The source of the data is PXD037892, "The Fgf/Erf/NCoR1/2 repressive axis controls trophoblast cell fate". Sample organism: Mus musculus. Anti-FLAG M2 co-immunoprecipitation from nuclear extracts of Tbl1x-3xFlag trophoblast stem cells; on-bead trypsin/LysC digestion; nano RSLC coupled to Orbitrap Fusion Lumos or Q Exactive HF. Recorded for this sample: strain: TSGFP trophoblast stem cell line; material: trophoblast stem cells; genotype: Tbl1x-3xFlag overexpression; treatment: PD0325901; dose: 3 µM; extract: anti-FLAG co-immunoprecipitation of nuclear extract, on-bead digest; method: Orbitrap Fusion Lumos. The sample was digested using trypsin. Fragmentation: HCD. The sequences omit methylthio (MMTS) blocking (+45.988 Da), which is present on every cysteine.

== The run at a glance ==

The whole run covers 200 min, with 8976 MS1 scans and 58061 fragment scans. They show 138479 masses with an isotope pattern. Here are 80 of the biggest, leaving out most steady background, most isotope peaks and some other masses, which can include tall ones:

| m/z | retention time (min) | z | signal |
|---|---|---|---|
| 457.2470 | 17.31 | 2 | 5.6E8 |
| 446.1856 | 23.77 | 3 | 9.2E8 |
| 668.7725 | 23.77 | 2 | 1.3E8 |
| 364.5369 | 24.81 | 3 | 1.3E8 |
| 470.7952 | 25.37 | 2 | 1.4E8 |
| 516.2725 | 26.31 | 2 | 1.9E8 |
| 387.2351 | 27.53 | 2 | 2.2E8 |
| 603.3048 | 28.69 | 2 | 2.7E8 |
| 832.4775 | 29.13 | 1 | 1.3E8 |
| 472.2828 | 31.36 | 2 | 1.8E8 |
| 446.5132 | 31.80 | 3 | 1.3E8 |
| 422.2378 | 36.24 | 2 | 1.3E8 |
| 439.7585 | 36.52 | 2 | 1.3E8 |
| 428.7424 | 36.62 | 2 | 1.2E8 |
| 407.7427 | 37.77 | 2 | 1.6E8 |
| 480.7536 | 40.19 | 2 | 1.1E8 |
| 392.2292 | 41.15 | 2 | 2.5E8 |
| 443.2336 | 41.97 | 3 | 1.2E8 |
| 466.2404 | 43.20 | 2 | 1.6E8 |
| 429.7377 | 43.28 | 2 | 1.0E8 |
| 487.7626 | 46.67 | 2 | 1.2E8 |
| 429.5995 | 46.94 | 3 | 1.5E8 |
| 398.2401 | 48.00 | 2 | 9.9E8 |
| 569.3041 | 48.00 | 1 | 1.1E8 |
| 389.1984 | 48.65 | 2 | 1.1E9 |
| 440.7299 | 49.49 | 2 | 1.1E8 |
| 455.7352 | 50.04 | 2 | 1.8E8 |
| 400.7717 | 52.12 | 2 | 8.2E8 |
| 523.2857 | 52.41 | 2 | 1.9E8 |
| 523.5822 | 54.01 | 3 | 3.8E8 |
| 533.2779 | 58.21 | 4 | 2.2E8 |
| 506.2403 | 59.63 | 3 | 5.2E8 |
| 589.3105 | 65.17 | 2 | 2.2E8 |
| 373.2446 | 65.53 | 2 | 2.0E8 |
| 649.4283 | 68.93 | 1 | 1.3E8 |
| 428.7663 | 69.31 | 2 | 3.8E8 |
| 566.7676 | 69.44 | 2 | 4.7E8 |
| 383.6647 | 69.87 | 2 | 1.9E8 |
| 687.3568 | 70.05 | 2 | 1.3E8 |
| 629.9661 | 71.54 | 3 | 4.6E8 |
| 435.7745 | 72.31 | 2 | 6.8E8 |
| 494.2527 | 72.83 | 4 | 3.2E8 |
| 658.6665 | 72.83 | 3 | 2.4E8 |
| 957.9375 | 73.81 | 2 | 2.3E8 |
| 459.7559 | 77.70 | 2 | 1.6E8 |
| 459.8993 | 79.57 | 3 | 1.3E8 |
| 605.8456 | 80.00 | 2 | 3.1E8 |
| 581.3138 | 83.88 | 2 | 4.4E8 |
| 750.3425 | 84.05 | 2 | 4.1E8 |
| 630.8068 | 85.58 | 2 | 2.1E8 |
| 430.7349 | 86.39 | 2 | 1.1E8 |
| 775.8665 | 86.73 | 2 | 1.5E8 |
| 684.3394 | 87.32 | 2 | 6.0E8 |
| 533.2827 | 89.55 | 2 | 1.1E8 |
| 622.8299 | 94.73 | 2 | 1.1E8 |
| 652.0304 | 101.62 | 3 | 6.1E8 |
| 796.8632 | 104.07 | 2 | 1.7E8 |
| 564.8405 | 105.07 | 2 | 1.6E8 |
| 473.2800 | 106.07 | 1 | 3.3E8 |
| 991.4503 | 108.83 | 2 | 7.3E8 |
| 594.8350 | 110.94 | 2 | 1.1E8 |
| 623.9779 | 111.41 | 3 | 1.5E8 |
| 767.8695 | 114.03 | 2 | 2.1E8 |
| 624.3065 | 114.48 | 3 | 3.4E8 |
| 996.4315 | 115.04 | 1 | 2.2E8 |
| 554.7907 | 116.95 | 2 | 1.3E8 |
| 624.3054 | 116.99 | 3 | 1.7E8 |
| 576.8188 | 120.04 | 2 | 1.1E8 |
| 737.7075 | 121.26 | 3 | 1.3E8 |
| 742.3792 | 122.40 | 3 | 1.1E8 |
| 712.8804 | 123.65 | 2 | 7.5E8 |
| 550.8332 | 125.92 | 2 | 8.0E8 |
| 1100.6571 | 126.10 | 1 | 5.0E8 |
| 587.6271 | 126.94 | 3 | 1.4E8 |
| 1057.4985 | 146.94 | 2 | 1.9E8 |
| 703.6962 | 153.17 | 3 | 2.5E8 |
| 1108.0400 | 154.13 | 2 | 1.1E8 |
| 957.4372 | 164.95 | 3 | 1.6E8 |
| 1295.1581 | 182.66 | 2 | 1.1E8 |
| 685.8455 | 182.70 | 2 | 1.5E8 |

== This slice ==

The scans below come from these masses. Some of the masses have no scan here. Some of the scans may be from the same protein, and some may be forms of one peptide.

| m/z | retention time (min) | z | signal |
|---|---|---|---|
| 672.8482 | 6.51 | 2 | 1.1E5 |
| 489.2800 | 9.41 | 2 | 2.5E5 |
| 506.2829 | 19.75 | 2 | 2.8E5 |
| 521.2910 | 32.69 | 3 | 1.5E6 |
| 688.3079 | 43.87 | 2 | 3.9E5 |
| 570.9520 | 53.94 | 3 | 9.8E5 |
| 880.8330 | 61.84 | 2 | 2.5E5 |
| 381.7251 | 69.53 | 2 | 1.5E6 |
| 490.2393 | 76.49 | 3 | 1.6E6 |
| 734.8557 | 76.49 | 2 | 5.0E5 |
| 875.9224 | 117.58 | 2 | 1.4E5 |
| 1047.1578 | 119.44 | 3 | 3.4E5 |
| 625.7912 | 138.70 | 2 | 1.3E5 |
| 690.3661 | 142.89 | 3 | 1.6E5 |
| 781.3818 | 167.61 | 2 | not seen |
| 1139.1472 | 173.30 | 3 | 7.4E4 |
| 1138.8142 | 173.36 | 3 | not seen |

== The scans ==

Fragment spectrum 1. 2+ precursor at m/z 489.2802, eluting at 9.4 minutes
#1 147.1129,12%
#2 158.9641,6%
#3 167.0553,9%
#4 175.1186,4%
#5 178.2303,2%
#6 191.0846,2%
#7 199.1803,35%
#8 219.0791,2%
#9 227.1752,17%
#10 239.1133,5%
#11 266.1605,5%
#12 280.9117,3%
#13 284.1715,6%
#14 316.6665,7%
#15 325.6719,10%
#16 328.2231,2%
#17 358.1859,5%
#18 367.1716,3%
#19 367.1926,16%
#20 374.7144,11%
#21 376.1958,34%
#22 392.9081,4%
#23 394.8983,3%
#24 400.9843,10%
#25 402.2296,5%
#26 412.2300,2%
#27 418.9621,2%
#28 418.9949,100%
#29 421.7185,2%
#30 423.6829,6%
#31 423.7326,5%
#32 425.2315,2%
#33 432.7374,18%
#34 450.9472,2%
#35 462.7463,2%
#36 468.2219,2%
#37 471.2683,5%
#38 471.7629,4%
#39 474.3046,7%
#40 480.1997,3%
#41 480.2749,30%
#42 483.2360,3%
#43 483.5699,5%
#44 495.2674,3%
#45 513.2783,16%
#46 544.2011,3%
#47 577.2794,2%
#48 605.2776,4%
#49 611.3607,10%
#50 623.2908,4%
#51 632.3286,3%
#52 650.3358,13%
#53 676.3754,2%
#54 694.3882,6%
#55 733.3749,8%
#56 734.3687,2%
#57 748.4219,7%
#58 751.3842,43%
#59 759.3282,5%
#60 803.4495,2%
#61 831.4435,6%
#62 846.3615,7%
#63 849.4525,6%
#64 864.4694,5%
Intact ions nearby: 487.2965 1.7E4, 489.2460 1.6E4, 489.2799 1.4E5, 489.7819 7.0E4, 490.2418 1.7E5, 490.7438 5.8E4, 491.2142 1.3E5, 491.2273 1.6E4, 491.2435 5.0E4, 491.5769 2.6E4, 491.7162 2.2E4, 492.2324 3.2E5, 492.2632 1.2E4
Fragment ions:
* 751.3842 = y6
* 199.1803 = a2
* 376.1958 = y6^2+
* 480.2749 = p-18^2+
* 432.7374 = y7^2+
* 227.1752 = b2
* 513.2783 = y4
* 367.1926 = y6-18^2+
* 650.3358 = y5
* 147.1129 = y1
* 325.6719 = y5^2+
* 733.3749 = y6-18
* 316.6665 = y5-18^2+
* 694.3882 = b6
* 284.1715 = y2
* 831.4435 = b7
* 423.7326 = y7-18^2+
* 239.1133 = int. TH
* 864.4694 = y7
* 266.1605 = y2-18
* 367.1716 = int. HTQ
* 495.2674 = y4-18
* 632.3286 = y5-18
* 676.3754 = b6-18
* 328.2231 = b3
* 412.2300 = y3
* 468.2219 = int. THTQ
* 803.4495 = a7
Candidate peptides:
1) LLTHTQHK, probability 99%

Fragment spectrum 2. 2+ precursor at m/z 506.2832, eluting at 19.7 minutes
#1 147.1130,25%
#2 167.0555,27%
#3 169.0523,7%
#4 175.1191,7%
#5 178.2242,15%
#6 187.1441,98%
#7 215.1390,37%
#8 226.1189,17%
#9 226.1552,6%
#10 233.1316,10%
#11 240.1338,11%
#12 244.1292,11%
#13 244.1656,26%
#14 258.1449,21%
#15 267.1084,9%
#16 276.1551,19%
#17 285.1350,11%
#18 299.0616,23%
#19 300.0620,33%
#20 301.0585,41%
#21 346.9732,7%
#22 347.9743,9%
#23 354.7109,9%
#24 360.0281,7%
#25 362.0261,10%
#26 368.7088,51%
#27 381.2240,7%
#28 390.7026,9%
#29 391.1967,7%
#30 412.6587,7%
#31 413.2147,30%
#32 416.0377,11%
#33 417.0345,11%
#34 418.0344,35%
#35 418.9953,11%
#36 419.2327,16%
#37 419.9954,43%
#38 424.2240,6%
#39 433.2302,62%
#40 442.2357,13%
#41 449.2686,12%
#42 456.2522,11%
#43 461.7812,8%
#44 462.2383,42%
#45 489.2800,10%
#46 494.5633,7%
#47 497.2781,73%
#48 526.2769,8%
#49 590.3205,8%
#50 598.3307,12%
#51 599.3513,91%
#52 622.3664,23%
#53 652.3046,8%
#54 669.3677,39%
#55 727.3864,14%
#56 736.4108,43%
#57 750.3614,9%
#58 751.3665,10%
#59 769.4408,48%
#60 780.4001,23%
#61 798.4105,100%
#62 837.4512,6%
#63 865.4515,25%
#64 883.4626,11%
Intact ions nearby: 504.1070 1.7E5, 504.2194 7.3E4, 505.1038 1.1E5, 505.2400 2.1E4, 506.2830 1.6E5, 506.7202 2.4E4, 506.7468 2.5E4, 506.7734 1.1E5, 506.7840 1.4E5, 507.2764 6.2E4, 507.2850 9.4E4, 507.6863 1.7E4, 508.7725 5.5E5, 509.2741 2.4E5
Fragment ions:
* 599.3513 = b5
* 497.2781 = p-18^2+
* 433.2302 = b7^2+
* 368.7088 = b6^2+
* 736.4108 = b6
* 413.2147 = y3
* 865.4515 = b7
* 147.1130 = y1
* 258.1449 = y2-18
* 276.1551 = y2
* 424.2240 = b7-18^2+
* 837.4512 = y7-18
Candidate peptides:
1) RLTLDHEK, probability 75%

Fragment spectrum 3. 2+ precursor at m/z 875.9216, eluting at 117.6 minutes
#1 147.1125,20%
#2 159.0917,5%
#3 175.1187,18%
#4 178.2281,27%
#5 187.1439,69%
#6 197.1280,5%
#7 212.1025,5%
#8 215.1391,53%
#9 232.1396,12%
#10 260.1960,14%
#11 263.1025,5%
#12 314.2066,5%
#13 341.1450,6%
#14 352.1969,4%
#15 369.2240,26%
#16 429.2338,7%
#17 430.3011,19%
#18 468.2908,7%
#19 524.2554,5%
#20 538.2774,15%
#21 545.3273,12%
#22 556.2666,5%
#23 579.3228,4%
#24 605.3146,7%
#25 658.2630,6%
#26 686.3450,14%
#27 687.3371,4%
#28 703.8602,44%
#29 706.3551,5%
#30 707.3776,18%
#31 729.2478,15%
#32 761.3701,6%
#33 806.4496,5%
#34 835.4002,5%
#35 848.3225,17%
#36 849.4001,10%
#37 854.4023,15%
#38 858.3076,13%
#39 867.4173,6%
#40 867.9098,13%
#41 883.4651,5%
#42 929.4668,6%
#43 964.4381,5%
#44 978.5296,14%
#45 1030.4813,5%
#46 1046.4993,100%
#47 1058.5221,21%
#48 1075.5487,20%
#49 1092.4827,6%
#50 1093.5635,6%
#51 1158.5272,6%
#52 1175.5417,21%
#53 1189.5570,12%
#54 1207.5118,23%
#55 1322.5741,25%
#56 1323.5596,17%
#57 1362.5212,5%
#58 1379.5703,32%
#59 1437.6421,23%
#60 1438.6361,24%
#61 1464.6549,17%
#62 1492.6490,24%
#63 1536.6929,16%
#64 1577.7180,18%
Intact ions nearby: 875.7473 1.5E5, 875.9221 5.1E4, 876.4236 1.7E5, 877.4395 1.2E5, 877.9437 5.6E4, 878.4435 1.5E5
Fragment ions:
* 1046.4993 = y9
* 187.1439 = a2
* 215.1391 = b2
* 1438.6361 = y12 iso1
* 1437.6421 = y12
* 1175.5417 = y10
* 147.1125 = y1
* 1536.6929 = y13
* 429.2338 = b4
* 605.3146 = y5
* 341.1450 = int. EPN
* 867.4173 = p-17^2+
* 658.2630 = int. PNETTD
* 314.2066 = b3
* 197.1280 = b2-18
* 706.3551 = y6
* 835.4002 = y7
* 687.3371 = b6-18
Candidate peptides:
1) TIVDFEPNETTDLEK, probability 98%

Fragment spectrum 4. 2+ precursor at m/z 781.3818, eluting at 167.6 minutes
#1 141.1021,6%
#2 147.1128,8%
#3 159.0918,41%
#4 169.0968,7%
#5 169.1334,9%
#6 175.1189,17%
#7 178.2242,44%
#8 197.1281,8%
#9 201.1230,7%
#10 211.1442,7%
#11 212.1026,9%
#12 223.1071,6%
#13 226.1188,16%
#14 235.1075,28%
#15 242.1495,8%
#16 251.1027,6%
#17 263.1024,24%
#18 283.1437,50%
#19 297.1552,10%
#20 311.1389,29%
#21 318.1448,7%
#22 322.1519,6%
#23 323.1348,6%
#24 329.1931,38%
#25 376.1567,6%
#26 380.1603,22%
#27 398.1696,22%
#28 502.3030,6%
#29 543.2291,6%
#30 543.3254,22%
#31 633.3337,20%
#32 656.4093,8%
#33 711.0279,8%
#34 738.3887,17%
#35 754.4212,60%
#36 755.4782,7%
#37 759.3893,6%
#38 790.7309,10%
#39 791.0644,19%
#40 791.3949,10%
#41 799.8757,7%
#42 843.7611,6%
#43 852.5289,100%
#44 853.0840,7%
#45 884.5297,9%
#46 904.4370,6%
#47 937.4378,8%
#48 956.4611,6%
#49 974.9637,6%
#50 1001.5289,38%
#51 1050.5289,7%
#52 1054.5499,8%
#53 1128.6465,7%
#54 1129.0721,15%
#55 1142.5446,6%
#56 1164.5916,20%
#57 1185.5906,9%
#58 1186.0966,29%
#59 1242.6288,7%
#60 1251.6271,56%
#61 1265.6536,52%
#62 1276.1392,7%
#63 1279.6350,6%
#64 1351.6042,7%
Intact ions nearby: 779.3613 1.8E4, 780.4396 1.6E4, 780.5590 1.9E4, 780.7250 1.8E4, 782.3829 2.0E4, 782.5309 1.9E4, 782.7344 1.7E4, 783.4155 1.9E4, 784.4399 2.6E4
Fragment ions:
* 852.5289 = y8
* 1251.6271 = y11
* 283.1437 = a2
* 1001.5289 = y9
* 329.1931 = y3
* 311.1389 = b2
* 235.1075 = int. FS
* 398.1696 = b3
* 380.1603 = b3-18
* 543.3254 = y5
* 1164.5916 = y10
* 175.1189 = y1
* 169.1334 = int. PV-28
* 656.4093 = y6
* 197.1281 = int. PV
* 755.4782 = y7
* 211.1442 = int. IP
* 223.1071 = int. SY-28
* 543.2291 = b4-18
* 251.1027 = int. SY
Candidate peptides:
1) YFSYCPVITIPGR, probability 99%

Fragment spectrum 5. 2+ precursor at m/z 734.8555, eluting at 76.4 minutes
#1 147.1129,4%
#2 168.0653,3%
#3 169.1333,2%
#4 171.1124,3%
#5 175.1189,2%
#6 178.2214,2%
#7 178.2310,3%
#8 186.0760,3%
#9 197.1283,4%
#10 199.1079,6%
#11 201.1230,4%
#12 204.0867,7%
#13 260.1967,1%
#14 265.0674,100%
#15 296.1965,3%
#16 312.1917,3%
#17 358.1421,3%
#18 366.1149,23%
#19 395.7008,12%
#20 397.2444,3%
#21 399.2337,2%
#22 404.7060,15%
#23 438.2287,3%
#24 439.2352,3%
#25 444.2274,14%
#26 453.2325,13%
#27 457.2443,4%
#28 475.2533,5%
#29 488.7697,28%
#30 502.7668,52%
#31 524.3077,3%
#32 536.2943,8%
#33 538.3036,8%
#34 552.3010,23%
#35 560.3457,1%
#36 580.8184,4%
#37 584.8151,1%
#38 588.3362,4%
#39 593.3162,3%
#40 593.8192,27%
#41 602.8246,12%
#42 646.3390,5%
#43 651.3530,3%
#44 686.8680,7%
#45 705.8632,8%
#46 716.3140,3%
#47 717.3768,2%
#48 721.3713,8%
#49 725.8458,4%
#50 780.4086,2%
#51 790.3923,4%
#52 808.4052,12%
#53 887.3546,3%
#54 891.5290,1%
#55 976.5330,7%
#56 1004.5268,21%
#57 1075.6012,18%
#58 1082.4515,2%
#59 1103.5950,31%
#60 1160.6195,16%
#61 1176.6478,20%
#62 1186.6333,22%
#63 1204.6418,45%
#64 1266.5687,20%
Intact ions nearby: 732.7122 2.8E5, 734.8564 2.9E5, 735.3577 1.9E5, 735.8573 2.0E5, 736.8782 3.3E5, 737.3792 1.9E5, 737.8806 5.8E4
Fragment ions:
* 265.0674 = y2
* 502.7668 = b9^2+
* 1204.6418 = b11
* 1103.5950 = b10
* 593.8192 = b11-18^2+
* 366.1149 = y3
* 552.3010 = b10^2+
* 1186.6333 = b11-18
* 1004.5268 = b9
* 1176.6478 = a11
* 1075.6012 = a10
* 404.7060 = b7^2+
* 444.2274 = b8-18^2+
* 453.2325 = b8^2+
* 395.7008 = b7-18^2+
* 602.8246 = b11^2+
* 808.4052 = b7
* 721.3713 = b6
* 536.2943 = b4
* 976.5330 = a9
* 199.1079 = int. TP
* 790.3923 = b7-18
* 725.8458 = p-18^2+
* 197.1283 = int. PV
* 201.1230 = int. VT
* 171.1124 = int. TP-28
* 296.1965 = int. PVV
* 397.2444 = int. PVVT
* 651.3530 = b12^2+
* 593.3162 = b5
* 399.2337 = b3
* 780.4086 = a7
* 169.1333 = int. PV-28
Candidate peptides:
1) RELHGQSPVVTPC, probability 99%

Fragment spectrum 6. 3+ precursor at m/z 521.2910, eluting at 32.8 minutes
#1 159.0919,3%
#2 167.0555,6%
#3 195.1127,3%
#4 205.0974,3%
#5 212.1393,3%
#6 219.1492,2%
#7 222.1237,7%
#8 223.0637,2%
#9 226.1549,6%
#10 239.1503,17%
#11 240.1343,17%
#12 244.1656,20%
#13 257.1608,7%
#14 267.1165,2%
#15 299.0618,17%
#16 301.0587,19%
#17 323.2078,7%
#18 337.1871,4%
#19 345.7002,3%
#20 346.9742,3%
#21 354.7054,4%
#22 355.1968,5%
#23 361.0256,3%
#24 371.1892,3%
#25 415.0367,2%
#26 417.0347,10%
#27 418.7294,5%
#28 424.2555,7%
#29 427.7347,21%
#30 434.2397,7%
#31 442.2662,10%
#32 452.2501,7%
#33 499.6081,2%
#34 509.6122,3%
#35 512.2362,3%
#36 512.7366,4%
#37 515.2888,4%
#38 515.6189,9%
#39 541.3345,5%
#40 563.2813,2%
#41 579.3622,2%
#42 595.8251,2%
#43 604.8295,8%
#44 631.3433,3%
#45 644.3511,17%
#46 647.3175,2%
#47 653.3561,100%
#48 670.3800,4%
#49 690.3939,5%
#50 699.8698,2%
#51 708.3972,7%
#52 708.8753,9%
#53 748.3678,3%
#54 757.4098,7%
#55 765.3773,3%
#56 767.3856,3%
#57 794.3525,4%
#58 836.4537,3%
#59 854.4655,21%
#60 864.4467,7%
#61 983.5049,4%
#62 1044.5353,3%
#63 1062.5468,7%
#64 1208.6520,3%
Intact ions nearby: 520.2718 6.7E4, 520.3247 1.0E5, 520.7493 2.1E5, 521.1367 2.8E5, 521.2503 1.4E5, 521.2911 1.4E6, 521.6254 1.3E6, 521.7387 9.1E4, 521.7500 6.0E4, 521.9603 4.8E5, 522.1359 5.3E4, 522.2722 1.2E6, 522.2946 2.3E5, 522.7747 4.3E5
Fragment ions:
* 653.3561 = y12^2+
* 427.7347 = y8^2+
* 854.4655 = y8
* 244.1656 = y2
* 239.1503 = b2-18
* 644.3511 = y12-18^2+
* 240.1343 = b2-17
* 442.2662 = y4
* 708.8753 = y13-17^2+
* 515.6189 = p-17^3+
* 604.8295 = y11^2+
* 323.2078 = int. PPK
* 257.1608 = b2
* 757.4098 = y7
* 424.2555 = y4-18
* 434.2397 = b4-17
* 708.3972 = b6
* 452.2501 = int. PPKE
* 226.1549 = y2-18
* 418.7294 = y8-18^2+
* 690.3939 = b6-18
* 541.3345 = y5
* 355.1968 = int. PKE
* 354.7054 = b6^2+
* 515.2888 = p-18^3+
* 337.1871 = b3-17
* 670.3800 = y6
* 983.5049 = y9
* 1208.6520 = y11
* 836.4537 = y8-18
* 195.1127 = int. PP
* 345.7002 = b6-18^2+
* 595.8251 = y11-18^2+
* 579.3622 = b5
* 699.8698 = b13-17^2+
Candidate peptides:
1) KQPPKEPSEVPTPK, probability 99%

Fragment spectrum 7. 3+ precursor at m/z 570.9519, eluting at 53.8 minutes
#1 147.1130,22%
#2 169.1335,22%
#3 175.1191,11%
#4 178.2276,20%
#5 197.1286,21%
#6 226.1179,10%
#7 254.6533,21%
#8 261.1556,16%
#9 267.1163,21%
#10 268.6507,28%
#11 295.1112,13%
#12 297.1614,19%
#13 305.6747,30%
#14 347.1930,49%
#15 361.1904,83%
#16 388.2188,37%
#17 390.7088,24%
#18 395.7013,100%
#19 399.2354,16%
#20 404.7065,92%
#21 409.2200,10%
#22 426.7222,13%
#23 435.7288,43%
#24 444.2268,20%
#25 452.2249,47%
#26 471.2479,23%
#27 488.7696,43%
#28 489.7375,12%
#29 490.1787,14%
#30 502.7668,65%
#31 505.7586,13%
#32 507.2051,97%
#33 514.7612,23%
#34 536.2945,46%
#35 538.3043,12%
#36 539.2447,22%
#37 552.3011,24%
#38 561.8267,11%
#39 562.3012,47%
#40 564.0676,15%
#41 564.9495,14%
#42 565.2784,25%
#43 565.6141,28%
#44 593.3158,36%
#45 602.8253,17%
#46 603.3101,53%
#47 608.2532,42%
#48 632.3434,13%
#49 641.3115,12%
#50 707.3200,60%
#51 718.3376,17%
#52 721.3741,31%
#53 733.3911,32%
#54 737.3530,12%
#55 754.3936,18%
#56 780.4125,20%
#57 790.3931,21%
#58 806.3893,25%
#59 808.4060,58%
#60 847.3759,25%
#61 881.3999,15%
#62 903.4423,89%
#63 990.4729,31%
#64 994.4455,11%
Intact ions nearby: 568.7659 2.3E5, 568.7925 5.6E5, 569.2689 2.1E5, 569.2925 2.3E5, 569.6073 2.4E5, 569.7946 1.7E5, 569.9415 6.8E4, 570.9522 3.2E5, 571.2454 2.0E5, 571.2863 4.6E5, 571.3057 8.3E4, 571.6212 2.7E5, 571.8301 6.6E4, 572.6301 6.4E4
Compared with scan 5, the neutral mass is about 242.14 Da heavier. The peaks in common include scan 5's b4, b5, b6, b7, b7^2+, b9^2+, b10^2+ and b11^2+. Shifted by that mass: scan 5's y2 to 507.2051 (y4 here), y3 to 608.2532 (y5 here).
Fragment ions:
* 395.7013 = b7-18^2+
* 507.2051 = y4
* 404.7065 = b7^2+
* 903.4423 = y8
* 361.1904 = b6^2+
* 502.7668 = b9^2+
* 707.3200 = y6
* 808.4060 = b7
* 452.2249 = y8^2+
* 536.2945 = b4
* 608.2532 = y5
* 593.3158 = b5
* 990.4729 = y9
* 721.3741 = b6
* 565.6141 = p-17^3+ iso1
* 268.6507 = b4^2+
* 806.3893 = y7
* 565.2784 = p-17^3+
* 552.3011 = b10^2+
* 147.1130 = y1
* 169.1335 = int. PV-28
* 790.3931 = b7-18
* 197.1286 = int. PV
* 444.2268 = b8-18^2+
* 780.4125 = a7
* 297.1614 = b5^2+
* 602.8253 = b11^2+
* 399.2354 = b3
* 261.1556 = y2
* 490.1787 = y4-17
* 564.9495 = p-18^3+
Candidate peptides:
1) RELHGQSPVVTPCNK, probability 99%
Likely also present: M[Oxidation]FEDPETTR, 2+, precursor 571.25. Ions: y1 175.1191, b2 295.1112, y5 603.3101, y6 718.3376, y7 847.3759, y8 994.4455

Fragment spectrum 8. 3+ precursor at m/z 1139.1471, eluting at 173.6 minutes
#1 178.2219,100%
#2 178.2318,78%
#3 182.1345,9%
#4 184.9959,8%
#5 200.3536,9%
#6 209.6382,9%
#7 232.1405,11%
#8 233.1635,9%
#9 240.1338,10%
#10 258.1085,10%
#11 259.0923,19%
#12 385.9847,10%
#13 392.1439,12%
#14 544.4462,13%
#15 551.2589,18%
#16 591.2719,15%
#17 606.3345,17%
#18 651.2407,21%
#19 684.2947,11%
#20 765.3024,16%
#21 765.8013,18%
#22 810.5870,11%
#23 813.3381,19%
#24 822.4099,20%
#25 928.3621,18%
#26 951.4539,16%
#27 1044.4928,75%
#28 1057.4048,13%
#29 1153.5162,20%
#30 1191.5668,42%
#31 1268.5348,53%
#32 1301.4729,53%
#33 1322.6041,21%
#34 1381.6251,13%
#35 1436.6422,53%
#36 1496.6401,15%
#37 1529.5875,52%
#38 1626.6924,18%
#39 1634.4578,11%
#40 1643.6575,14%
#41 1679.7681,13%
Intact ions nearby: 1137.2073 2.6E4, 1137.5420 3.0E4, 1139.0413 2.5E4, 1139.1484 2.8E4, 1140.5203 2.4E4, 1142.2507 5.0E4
Fragment ions:
* 1301.4729 = b11
* 1268.5348 = y12
* 1529.5875 = b13
* 651.2407 = b11^2+
* 1153.5162 = y11
* 822.4099 = y8
* 813.3381 = b7
* 928.3621 = b8
* 765.8013 = b13^2+ iso1
* 606.3345 = y6
* 951.4539 = y9
* 765.3024 = b13^2+
* 1496.6401 = y14
* 1057.4048 = b9
* 1381.6251 = y13
* 392.1439 = int. FED
* 232.1405 = y2
* 684.2947 = b6
Candidate peptides:
1) RPDGEEEDEEDIDLFEDIDSDESEGGLFGR as its M+1 isotope, probability 90%

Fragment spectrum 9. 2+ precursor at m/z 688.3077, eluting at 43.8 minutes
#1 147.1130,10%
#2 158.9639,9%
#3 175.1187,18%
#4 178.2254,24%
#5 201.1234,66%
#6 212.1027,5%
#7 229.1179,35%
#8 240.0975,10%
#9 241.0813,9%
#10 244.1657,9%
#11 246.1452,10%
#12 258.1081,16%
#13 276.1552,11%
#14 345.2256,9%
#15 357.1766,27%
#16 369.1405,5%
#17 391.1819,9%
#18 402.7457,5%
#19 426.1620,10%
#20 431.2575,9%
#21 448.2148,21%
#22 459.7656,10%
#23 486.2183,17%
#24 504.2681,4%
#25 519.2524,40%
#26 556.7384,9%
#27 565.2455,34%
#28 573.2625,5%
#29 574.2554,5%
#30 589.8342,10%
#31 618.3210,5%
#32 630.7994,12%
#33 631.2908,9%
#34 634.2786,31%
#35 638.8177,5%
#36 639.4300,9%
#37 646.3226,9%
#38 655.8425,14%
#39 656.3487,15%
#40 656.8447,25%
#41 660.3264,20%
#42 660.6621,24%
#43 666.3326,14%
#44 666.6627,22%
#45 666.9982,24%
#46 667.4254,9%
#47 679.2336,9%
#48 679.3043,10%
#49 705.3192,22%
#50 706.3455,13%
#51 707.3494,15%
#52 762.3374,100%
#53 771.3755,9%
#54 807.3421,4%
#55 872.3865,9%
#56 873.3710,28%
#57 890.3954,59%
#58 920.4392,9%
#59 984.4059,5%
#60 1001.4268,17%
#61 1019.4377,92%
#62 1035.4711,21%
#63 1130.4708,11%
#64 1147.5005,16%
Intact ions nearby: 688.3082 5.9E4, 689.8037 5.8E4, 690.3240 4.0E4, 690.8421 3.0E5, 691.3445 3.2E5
Fragment ions:
* 762.3374 = y8
* 1019.4377 = y10
* 201.1234 = a2
* 890.3954 = y9
* 519.2524 = y5
* 229.1179 = b2
* 565.2455 = y11-18^2+
* 634.2786 = y6
* 873.3710 = y9-17
* 357.1766 = b3
* 705.3192 = y7
* 448.2148 = y4
* 175.1187 = y1
* 486.2183 = b4
* 1001.4268 = y10-18
* 1147.5005 = y11
* 258.1081 = int. QE
* 630.7994 = y12^2+
* 1130.4708 = y11-17
* 240.0975 = int. QE-18
* 679.3043 = p-18^2+
* 872.3865 = y9-18
* 574.2554 = y11^2+
Candidate peptides:
1) DLQEQGADAGSER, probability 99%

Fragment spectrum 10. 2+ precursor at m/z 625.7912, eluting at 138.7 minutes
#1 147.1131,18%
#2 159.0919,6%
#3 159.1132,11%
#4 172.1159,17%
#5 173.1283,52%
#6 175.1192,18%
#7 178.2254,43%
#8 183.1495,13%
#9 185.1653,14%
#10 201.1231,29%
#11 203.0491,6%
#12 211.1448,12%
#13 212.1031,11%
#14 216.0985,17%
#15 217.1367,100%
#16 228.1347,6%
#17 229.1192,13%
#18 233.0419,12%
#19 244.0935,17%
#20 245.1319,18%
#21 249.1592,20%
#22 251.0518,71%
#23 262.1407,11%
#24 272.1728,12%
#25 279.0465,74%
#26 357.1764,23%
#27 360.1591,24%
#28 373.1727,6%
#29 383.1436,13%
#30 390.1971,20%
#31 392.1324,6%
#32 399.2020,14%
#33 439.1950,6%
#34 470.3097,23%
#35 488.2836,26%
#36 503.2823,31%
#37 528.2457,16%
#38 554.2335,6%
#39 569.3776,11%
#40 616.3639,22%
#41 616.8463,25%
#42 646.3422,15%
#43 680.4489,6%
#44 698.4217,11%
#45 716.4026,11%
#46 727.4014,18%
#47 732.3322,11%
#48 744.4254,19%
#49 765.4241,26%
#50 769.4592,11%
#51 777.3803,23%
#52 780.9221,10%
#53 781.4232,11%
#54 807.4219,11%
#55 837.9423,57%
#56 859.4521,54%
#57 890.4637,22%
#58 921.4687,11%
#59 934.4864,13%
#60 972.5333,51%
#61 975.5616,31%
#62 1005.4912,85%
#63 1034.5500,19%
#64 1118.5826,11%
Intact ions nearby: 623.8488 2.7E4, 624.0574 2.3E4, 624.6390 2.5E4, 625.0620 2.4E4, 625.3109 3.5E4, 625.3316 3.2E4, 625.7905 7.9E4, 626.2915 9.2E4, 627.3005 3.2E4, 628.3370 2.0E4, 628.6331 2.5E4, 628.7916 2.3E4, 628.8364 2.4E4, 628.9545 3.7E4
Fragment ions:
* 279.0465 = b2
* 251.0518 = a2
* 859.4521 = y7
* 972.5333 = y8
* 503.2823 = y4
* 357.1764 = int. LDQ
* 616.3639 = y5
* 390.1971 = y3
* 744.4254 = y6
* 147.1131 = y1
* 727.4014 = y6-17
* 262.1407 = y2
* 373.1727 = y3-17
* 392.1324 = b3
Candidate peptides:
1) CELDQLLQDK, probability 99%

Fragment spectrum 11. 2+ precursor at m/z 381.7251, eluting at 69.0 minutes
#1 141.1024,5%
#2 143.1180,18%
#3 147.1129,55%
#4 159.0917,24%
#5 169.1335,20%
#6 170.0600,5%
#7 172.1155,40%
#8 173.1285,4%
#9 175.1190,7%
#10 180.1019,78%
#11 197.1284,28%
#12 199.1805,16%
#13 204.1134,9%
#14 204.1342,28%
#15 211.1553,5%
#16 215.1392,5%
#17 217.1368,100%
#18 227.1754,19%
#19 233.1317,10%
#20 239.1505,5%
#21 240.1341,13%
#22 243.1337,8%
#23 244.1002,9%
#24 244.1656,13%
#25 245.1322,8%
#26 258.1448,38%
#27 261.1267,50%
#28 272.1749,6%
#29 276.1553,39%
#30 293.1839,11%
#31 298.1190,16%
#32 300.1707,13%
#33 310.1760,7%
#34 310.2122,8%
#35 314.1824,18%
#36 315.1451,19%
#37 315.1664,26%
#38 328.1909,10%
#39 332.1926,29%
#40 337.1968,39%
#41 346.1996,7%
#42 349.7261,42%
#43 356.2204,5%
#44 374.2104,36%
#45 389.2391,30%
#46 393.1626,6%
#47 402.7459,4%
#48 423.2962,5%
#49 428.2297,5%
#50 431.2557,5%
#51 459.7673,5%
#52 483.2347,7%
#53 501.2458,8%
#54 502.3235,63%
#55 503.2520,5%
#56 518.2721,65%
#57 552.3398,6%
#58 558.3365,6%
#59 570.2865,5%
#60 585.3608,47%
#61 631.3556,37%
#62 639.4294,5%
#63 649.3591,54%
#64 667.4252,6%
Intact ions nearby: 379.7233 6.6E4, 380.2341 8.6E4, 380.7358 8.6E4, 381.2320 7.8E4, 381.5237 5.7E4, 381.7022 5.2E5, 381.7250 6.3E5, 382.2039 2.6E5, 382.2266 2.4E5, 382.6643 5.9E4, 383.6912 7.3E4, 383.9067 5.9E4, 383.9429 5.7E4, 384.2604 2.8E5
Fragment ions:
* 502.3235 = y5
* 649.3591 = y6
* 261.1267 = b2
* 585.3608 = y6-64
* 349.7261 = p-64^2+
* 276.1553 = y3
* 258.1448 = y3-18
* 374.2104 = b3
* 389.2391 = y4
* 197.1284 = b2-64
* 233.1317 = a2
* 310.2122 = b3-64
* 423.2962 = b4-64
Candidate peptides:
1) LM[Oxidation]LLGSI, probability 30%
2) LM[Oxidation]LLGSL, probability 30%
3) IM[Oxidation]LLGSL, probability 30%

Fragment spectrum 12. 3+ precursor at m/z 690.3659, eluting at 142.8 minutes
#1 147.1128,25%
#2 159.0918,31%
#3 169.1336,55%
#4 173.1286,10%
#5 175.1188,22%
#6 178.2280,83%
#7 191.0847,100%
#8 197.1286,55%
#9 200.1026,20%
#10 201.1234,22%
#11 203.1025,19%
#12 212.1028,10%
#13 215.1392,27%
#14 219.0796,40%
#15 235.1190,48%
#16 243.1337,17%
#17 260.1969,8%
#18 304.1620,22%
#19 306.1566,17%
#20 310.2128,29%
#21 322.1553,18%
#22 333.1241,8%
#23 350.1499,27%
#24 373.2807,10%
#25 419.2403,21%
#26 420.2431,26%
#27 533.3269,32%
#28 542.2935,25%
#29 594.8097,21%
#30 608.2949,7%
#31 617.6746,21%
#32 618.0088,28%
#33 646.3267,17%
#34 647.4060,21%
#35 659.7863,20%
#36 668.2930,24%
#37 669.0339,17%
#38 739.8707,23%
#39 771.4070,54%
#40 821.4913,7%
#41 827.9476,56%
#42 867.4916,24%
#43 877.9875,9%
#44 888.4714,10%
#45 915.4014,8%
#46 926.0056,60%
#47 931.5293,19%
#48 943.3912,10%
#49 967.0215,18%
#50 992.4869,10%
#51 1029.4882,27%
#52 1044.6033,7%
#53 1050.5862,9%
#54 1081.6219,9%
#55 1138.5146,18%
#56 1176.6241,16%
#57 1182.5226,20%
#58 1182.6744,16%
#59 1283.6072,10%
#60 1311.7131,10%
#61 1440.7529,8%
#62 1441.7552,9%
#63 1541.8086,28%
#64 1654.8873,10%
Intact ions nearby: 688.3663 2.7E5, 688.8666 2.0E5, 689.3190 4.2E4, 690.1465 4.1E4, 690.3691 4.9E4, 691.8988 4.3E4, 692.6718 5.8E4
Fragment ions:
* 191.0847 = a2
* 926.0056 = y16^2+
* 827.9476 = y14^2+
* 771.4070 = y13^2+
* 219.0796 = b2
* 310.2128 = int. PVI
* 618.0088 = y16^3+ iso1
* 1541.8086 = y13
* 147.1128 = y1
* 867.4916 = y7
* 617.6746 = y16^3+
* 669.0339 = p-64^3+
* 1182.6744 = y10
* 373.2807 = y3
* 1311.7131 = y11
* 1654.8873 = y14
* 1081.6219 = y9
* 1441.7552 = y12 iso1
* 260.1969 = y2
* 1440.7529 = y12
Candidate peptides:
1) M[Oxidation]APVITEETTLHLEDIIK, probability 99%

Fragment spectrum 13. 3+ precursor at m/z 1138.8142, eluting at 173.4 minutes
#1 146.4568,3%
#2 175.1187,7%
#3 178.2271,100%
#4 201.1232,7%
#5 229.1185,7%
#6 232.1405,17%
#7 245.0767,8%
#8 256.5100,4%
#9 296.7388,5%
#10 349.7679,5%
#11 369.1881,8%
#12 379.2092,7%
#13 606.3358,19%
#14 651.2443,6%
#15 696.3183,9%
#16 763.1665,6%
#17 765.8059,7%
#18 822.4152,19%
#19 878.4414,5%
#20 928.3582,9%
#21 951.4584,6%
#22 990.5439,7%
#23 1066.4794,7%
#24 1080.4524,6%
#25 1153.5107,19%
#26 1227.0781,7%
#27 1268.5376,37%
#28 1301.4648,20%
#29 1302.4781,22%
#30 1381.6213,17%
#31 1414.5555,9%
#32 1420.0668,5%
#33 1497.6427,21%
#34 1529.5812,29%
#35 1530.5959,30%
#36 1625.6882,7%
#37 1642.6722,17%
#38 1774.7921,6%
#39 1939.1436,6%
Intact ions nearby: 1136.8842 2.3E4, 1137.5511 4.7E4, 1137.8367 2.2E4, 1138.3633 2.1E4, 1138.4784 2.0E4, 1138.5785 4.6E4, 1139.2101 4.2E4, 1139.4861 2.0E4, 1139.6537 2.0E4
Fragment ions:
* 1268.5376 = y12
* 1530.5959 = b13 iso1
* 1529.5812 = b13
* 1302.4781 = b11 iso1
* 1301.4648 = b11
* 606.3358 = y6
* 1153.5107 = y11
* 822.4152 = y8
* 1642.6722 = b14
* 232.1405 = y2
* 1381.6213 = y13
* 928.3582 = b8
* 1414.5555 = b12
* 245.0767 = int. ED
* 369.1881 = b3
* 201.1232 = int. DI-28
* 379.2092 = y3
* 1066.4794 = y10
* 1625.6882 = y15
* 229.1185 = int. DI
* 175.1187 = y1
* 951.4584 = y9
* 651.2443 = b11^2+
Candidate peptides:
1) RPDGEEEDEEDIDLFEDIDSDESEGGLFGR, probability 99%

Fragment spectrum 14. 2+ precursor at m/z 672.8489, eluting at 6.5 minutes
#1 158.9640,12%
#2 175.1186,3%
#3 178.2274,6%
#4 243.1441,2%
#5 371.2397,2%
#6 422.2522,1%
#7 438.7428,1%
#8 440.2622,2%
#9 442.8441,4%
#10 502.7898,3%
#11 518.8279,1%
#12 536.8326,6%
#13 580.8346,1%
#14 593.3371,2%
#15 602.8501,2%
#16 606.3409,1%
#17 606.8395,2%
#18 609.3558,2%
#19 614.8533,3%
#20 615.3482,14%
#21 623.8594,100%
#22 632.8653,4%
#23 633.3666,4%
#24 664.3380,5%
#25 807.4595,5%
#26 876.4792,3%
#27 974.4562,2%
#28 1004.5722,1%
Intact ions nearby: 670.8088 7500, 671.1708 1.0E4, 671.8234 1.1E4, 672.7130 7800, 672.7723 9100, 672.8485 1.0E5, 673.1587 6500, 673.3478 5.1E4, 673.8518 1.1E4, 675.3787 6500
Fragment ions: none made
Candidate peptides: no peptide assigned

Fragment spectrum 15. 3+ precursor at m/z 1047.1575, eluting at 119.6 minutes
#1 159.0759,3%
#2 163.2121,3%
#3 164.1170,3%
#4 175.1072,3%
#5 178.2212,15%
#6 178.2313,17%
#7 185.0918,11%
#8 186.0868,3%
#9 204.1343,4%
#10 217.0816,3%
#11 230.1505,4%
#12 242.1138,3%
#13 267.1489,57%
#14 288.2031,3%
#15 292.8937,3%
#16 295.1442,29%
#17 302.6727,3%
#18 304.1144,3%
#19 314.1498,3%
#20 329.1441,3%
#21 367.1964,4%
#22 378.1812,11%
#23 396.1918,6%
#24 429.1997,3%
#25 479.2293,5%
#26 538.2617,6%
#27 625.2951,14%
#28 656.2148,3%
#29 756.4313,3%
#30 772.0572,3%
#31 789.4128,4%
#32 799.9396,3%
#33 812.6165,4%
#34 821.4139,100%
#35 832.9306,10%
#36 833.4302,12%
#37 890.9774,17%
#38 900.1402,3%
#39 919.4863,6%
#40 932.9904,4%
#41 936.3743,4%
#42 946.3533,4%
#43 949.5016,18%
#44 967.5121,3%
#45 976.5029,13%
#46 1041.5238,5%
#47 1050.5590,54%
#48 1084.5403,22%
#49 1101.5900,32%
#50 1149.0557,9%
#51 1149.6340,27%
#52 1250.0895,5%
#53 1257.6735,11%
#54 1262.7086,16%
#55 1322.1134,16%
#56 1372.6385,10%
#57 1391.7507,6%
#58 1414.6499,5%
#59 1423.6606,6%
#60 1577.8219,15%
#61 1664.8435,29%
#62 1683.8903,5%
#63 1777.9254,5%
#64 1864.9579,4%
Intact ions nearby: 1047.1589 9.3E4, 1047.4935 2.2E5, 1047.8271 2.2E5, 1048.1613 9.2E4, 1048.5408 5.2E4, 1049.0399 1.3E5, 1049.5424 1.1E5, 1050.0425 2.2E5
Fragment ions:
* 821.4139 = y8
* 267.1489 = a2
* 1050.5590 = y10
* 295.1442 = b2
* 1664.8435 = y16
* 1149.6340 = y11
* 1084.5403 = y21^2+
* 949.5016 = y9
* 1322.1134 = y26^2+
* 1262.7086 = y12
* 1577.8219 = y15
* 625.2951 = y6
* 976.5029 = y19^2+
* 833.4302 = y16^2+ iso1
* 378.1812 = b3-18
* 1372.6385 = y27^2+
* 832.9306 = y16^2+
* 1149.0557 = y22^2+
* 396.1918 = b3
* 538.2617 = y5
* 1391.7507 = y13
* 1250.0895 = y24^2+
* 1777.9254 = y17
* 1414.6499 = y28-17^2+
* 479.2293 = b4-18
* 367.1964 = y3
* 1864.9579 = y18
* 789.4128 = y15^2+
* 204.1343 = y2
* 230.1505 = int. TK
* 932.9904 = y18^2+
* 304.1144 = int. SES
* 217.0816 = int. SE
* 429.1997 = int. GEEL
* 159.0759 = int. TG
Candidate peptides:
1) FFTTGSDSESESSLSGEELVTKPVSGNYGK, probability 99%

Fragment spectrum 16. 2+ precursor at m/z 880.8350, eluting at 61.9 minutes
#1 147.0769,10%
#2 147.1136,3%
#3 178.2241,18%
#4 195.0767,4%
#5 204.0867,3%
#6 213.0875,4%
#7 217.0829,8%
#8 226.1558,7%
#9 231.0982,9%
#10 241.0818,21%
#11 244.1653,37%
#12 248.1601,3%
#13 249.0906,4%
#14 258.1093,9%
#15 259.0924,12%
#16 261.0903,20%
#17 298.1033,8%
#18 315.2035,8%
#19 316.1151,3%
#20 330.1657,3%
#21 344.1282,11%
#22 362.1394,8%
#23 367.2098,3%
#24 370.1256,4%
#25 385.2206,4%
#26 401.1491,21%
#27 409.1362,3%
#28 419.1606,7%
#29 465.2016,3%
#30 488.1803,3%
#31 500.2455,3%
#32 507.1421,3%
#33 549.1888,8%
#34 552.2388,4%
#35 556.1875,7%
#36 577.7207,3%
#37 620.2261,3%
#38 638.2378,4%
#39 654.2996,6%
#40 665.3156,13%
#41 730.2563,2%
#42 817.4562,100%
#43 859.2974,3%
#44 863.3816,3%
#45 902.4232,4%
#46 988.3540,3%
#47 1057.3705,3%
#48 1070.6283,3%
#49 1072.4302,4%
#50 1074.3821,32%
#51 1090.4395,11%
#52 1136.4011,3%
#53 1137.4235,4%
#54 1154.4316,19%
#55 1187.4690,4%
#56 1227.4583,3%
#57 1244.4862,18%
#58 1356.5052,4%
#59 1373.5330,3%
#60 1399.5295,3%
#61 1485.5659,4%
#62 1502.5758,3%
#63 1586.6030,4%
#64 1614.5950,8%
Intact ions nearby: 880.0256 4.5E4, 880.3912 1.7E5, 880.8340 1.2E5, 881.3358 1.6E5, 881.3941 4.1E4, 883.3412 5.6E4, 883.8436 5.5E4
Fragment ions:
* 1074.3821 = y9
* 241.0818 = b2-18
* 1244.4862 = y11
* 259.0924 = b2
* 147.0769 = y1
* 258.1093 = y2-18
* 231.0982 = a2
* 298.1033 = int. EEG-18
* 1614.5950 = b14
* 556.1875 = y4
* 1485.5659 = b13
* 1187.4690 = y10
* 1586.6030 = a14
* 1356.5052 = b12
* 370.1256 = b3-18
* 1502.5758 = y13
* 859.2974 = y7
* 1373.5330 = y12
* 1227.4583 = y11-17
* 316.1151 = int. EEG
* 730.2563 = y6
Candidate peptides:
1) EEEEGISQESSEEEQ + a sodium ion in place of a proton (+21.982 Da) (site open), probability 90%

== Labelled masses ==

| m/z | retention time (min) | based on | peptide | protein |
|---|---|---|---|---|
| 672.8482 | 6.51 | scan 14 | unknown | - |
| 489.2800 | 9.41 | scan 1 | LLTHTQHK | Dhx57 |
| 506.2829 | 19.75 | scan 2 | RLTLDHEK (uncertain) | Mphosph10, if the peptide is right |
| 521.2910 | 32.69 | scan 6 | KQPPKEPSEVPTPK | a variant or close relative of Hmga1 |
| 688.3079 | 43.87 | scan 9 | DLQEQGADAGSER | Dhx57 |
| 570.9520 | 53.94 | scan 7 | RELHGQSPVVTPCNK | Cpsf6 |
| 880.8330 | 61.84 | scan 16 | EEEEGISQESSEEEQ, carrying a sodium ion in place of a proton (+21.982 Da) at an undetermined site | Hmga1 |
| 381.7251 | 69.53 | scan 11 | LM[Oxidation]LLGSI (I or L uncertain) | Dhx57 (or a close relative) |
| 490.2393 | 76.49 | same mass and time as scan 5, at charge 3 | RELHGQSPVVTPC | Cpsf6 |
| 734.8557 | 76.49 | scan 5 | RELHGQSPVVTPC | Cpsf6 |
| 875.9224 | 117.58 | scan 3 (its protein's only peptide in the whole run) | TIVDFEPNETTDLEK | Helz (rests on one peptide) |
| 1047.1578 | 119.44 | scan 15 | FFTTGSDSESESSLSGEELVTKPVSGNYGK | Eif3c |
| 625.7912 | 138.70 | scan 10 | CELDQLLQDK | Dhx57 |
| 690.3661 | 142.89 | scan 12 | M[Oxidation]APVITEETTLHLEDIIK | Mphosph10 |
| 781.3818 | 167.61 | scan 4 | YFSYCPVITIPGR | Dhx57 |
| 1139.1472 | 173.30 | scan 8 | RPDGEEEDEEDIDLFEDIDSDESEGGLFGR as its M+1 isotope | Mphosph10 |
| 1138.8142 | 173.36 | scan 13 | RPDGEEEDEEDIDLFEDIDSDESEGGLFGR | Mphosph10 |

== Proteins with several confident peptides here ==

- Scans 1, 4, 9, 10 and 11: 5 peptides of Putative ATP-dependent RNA helicase DHX57 (Dhx57, Q6P5D3). These scans cover residues 118-130, 424-431, 712-724, 1073-1079 and 1351-1360 of its 1388 residues. 1 of the peptides could also come from a close relative.
- Scans 5 and 7: 2 peptides of Cleavage and polyadenylation specificity factor subunit 6 (Cpsf6, Q6NVF9). These scans cover residues 147-161 of its 551 residues.
- Scans 6 and 16: 2 peptides of High mobility group protein HMG-I/HMG-Y (Hmga1, P17095) or of its close relatives.
- Scans 8, 12 and 13: 2 peptides of U3 small nucleolar ribonucleoprotein protein MPP10 (Mphosph10, Q810V0). These scans cover residues 225-254 and 414-431 of its 681 residues. Scan 2 may belong here too.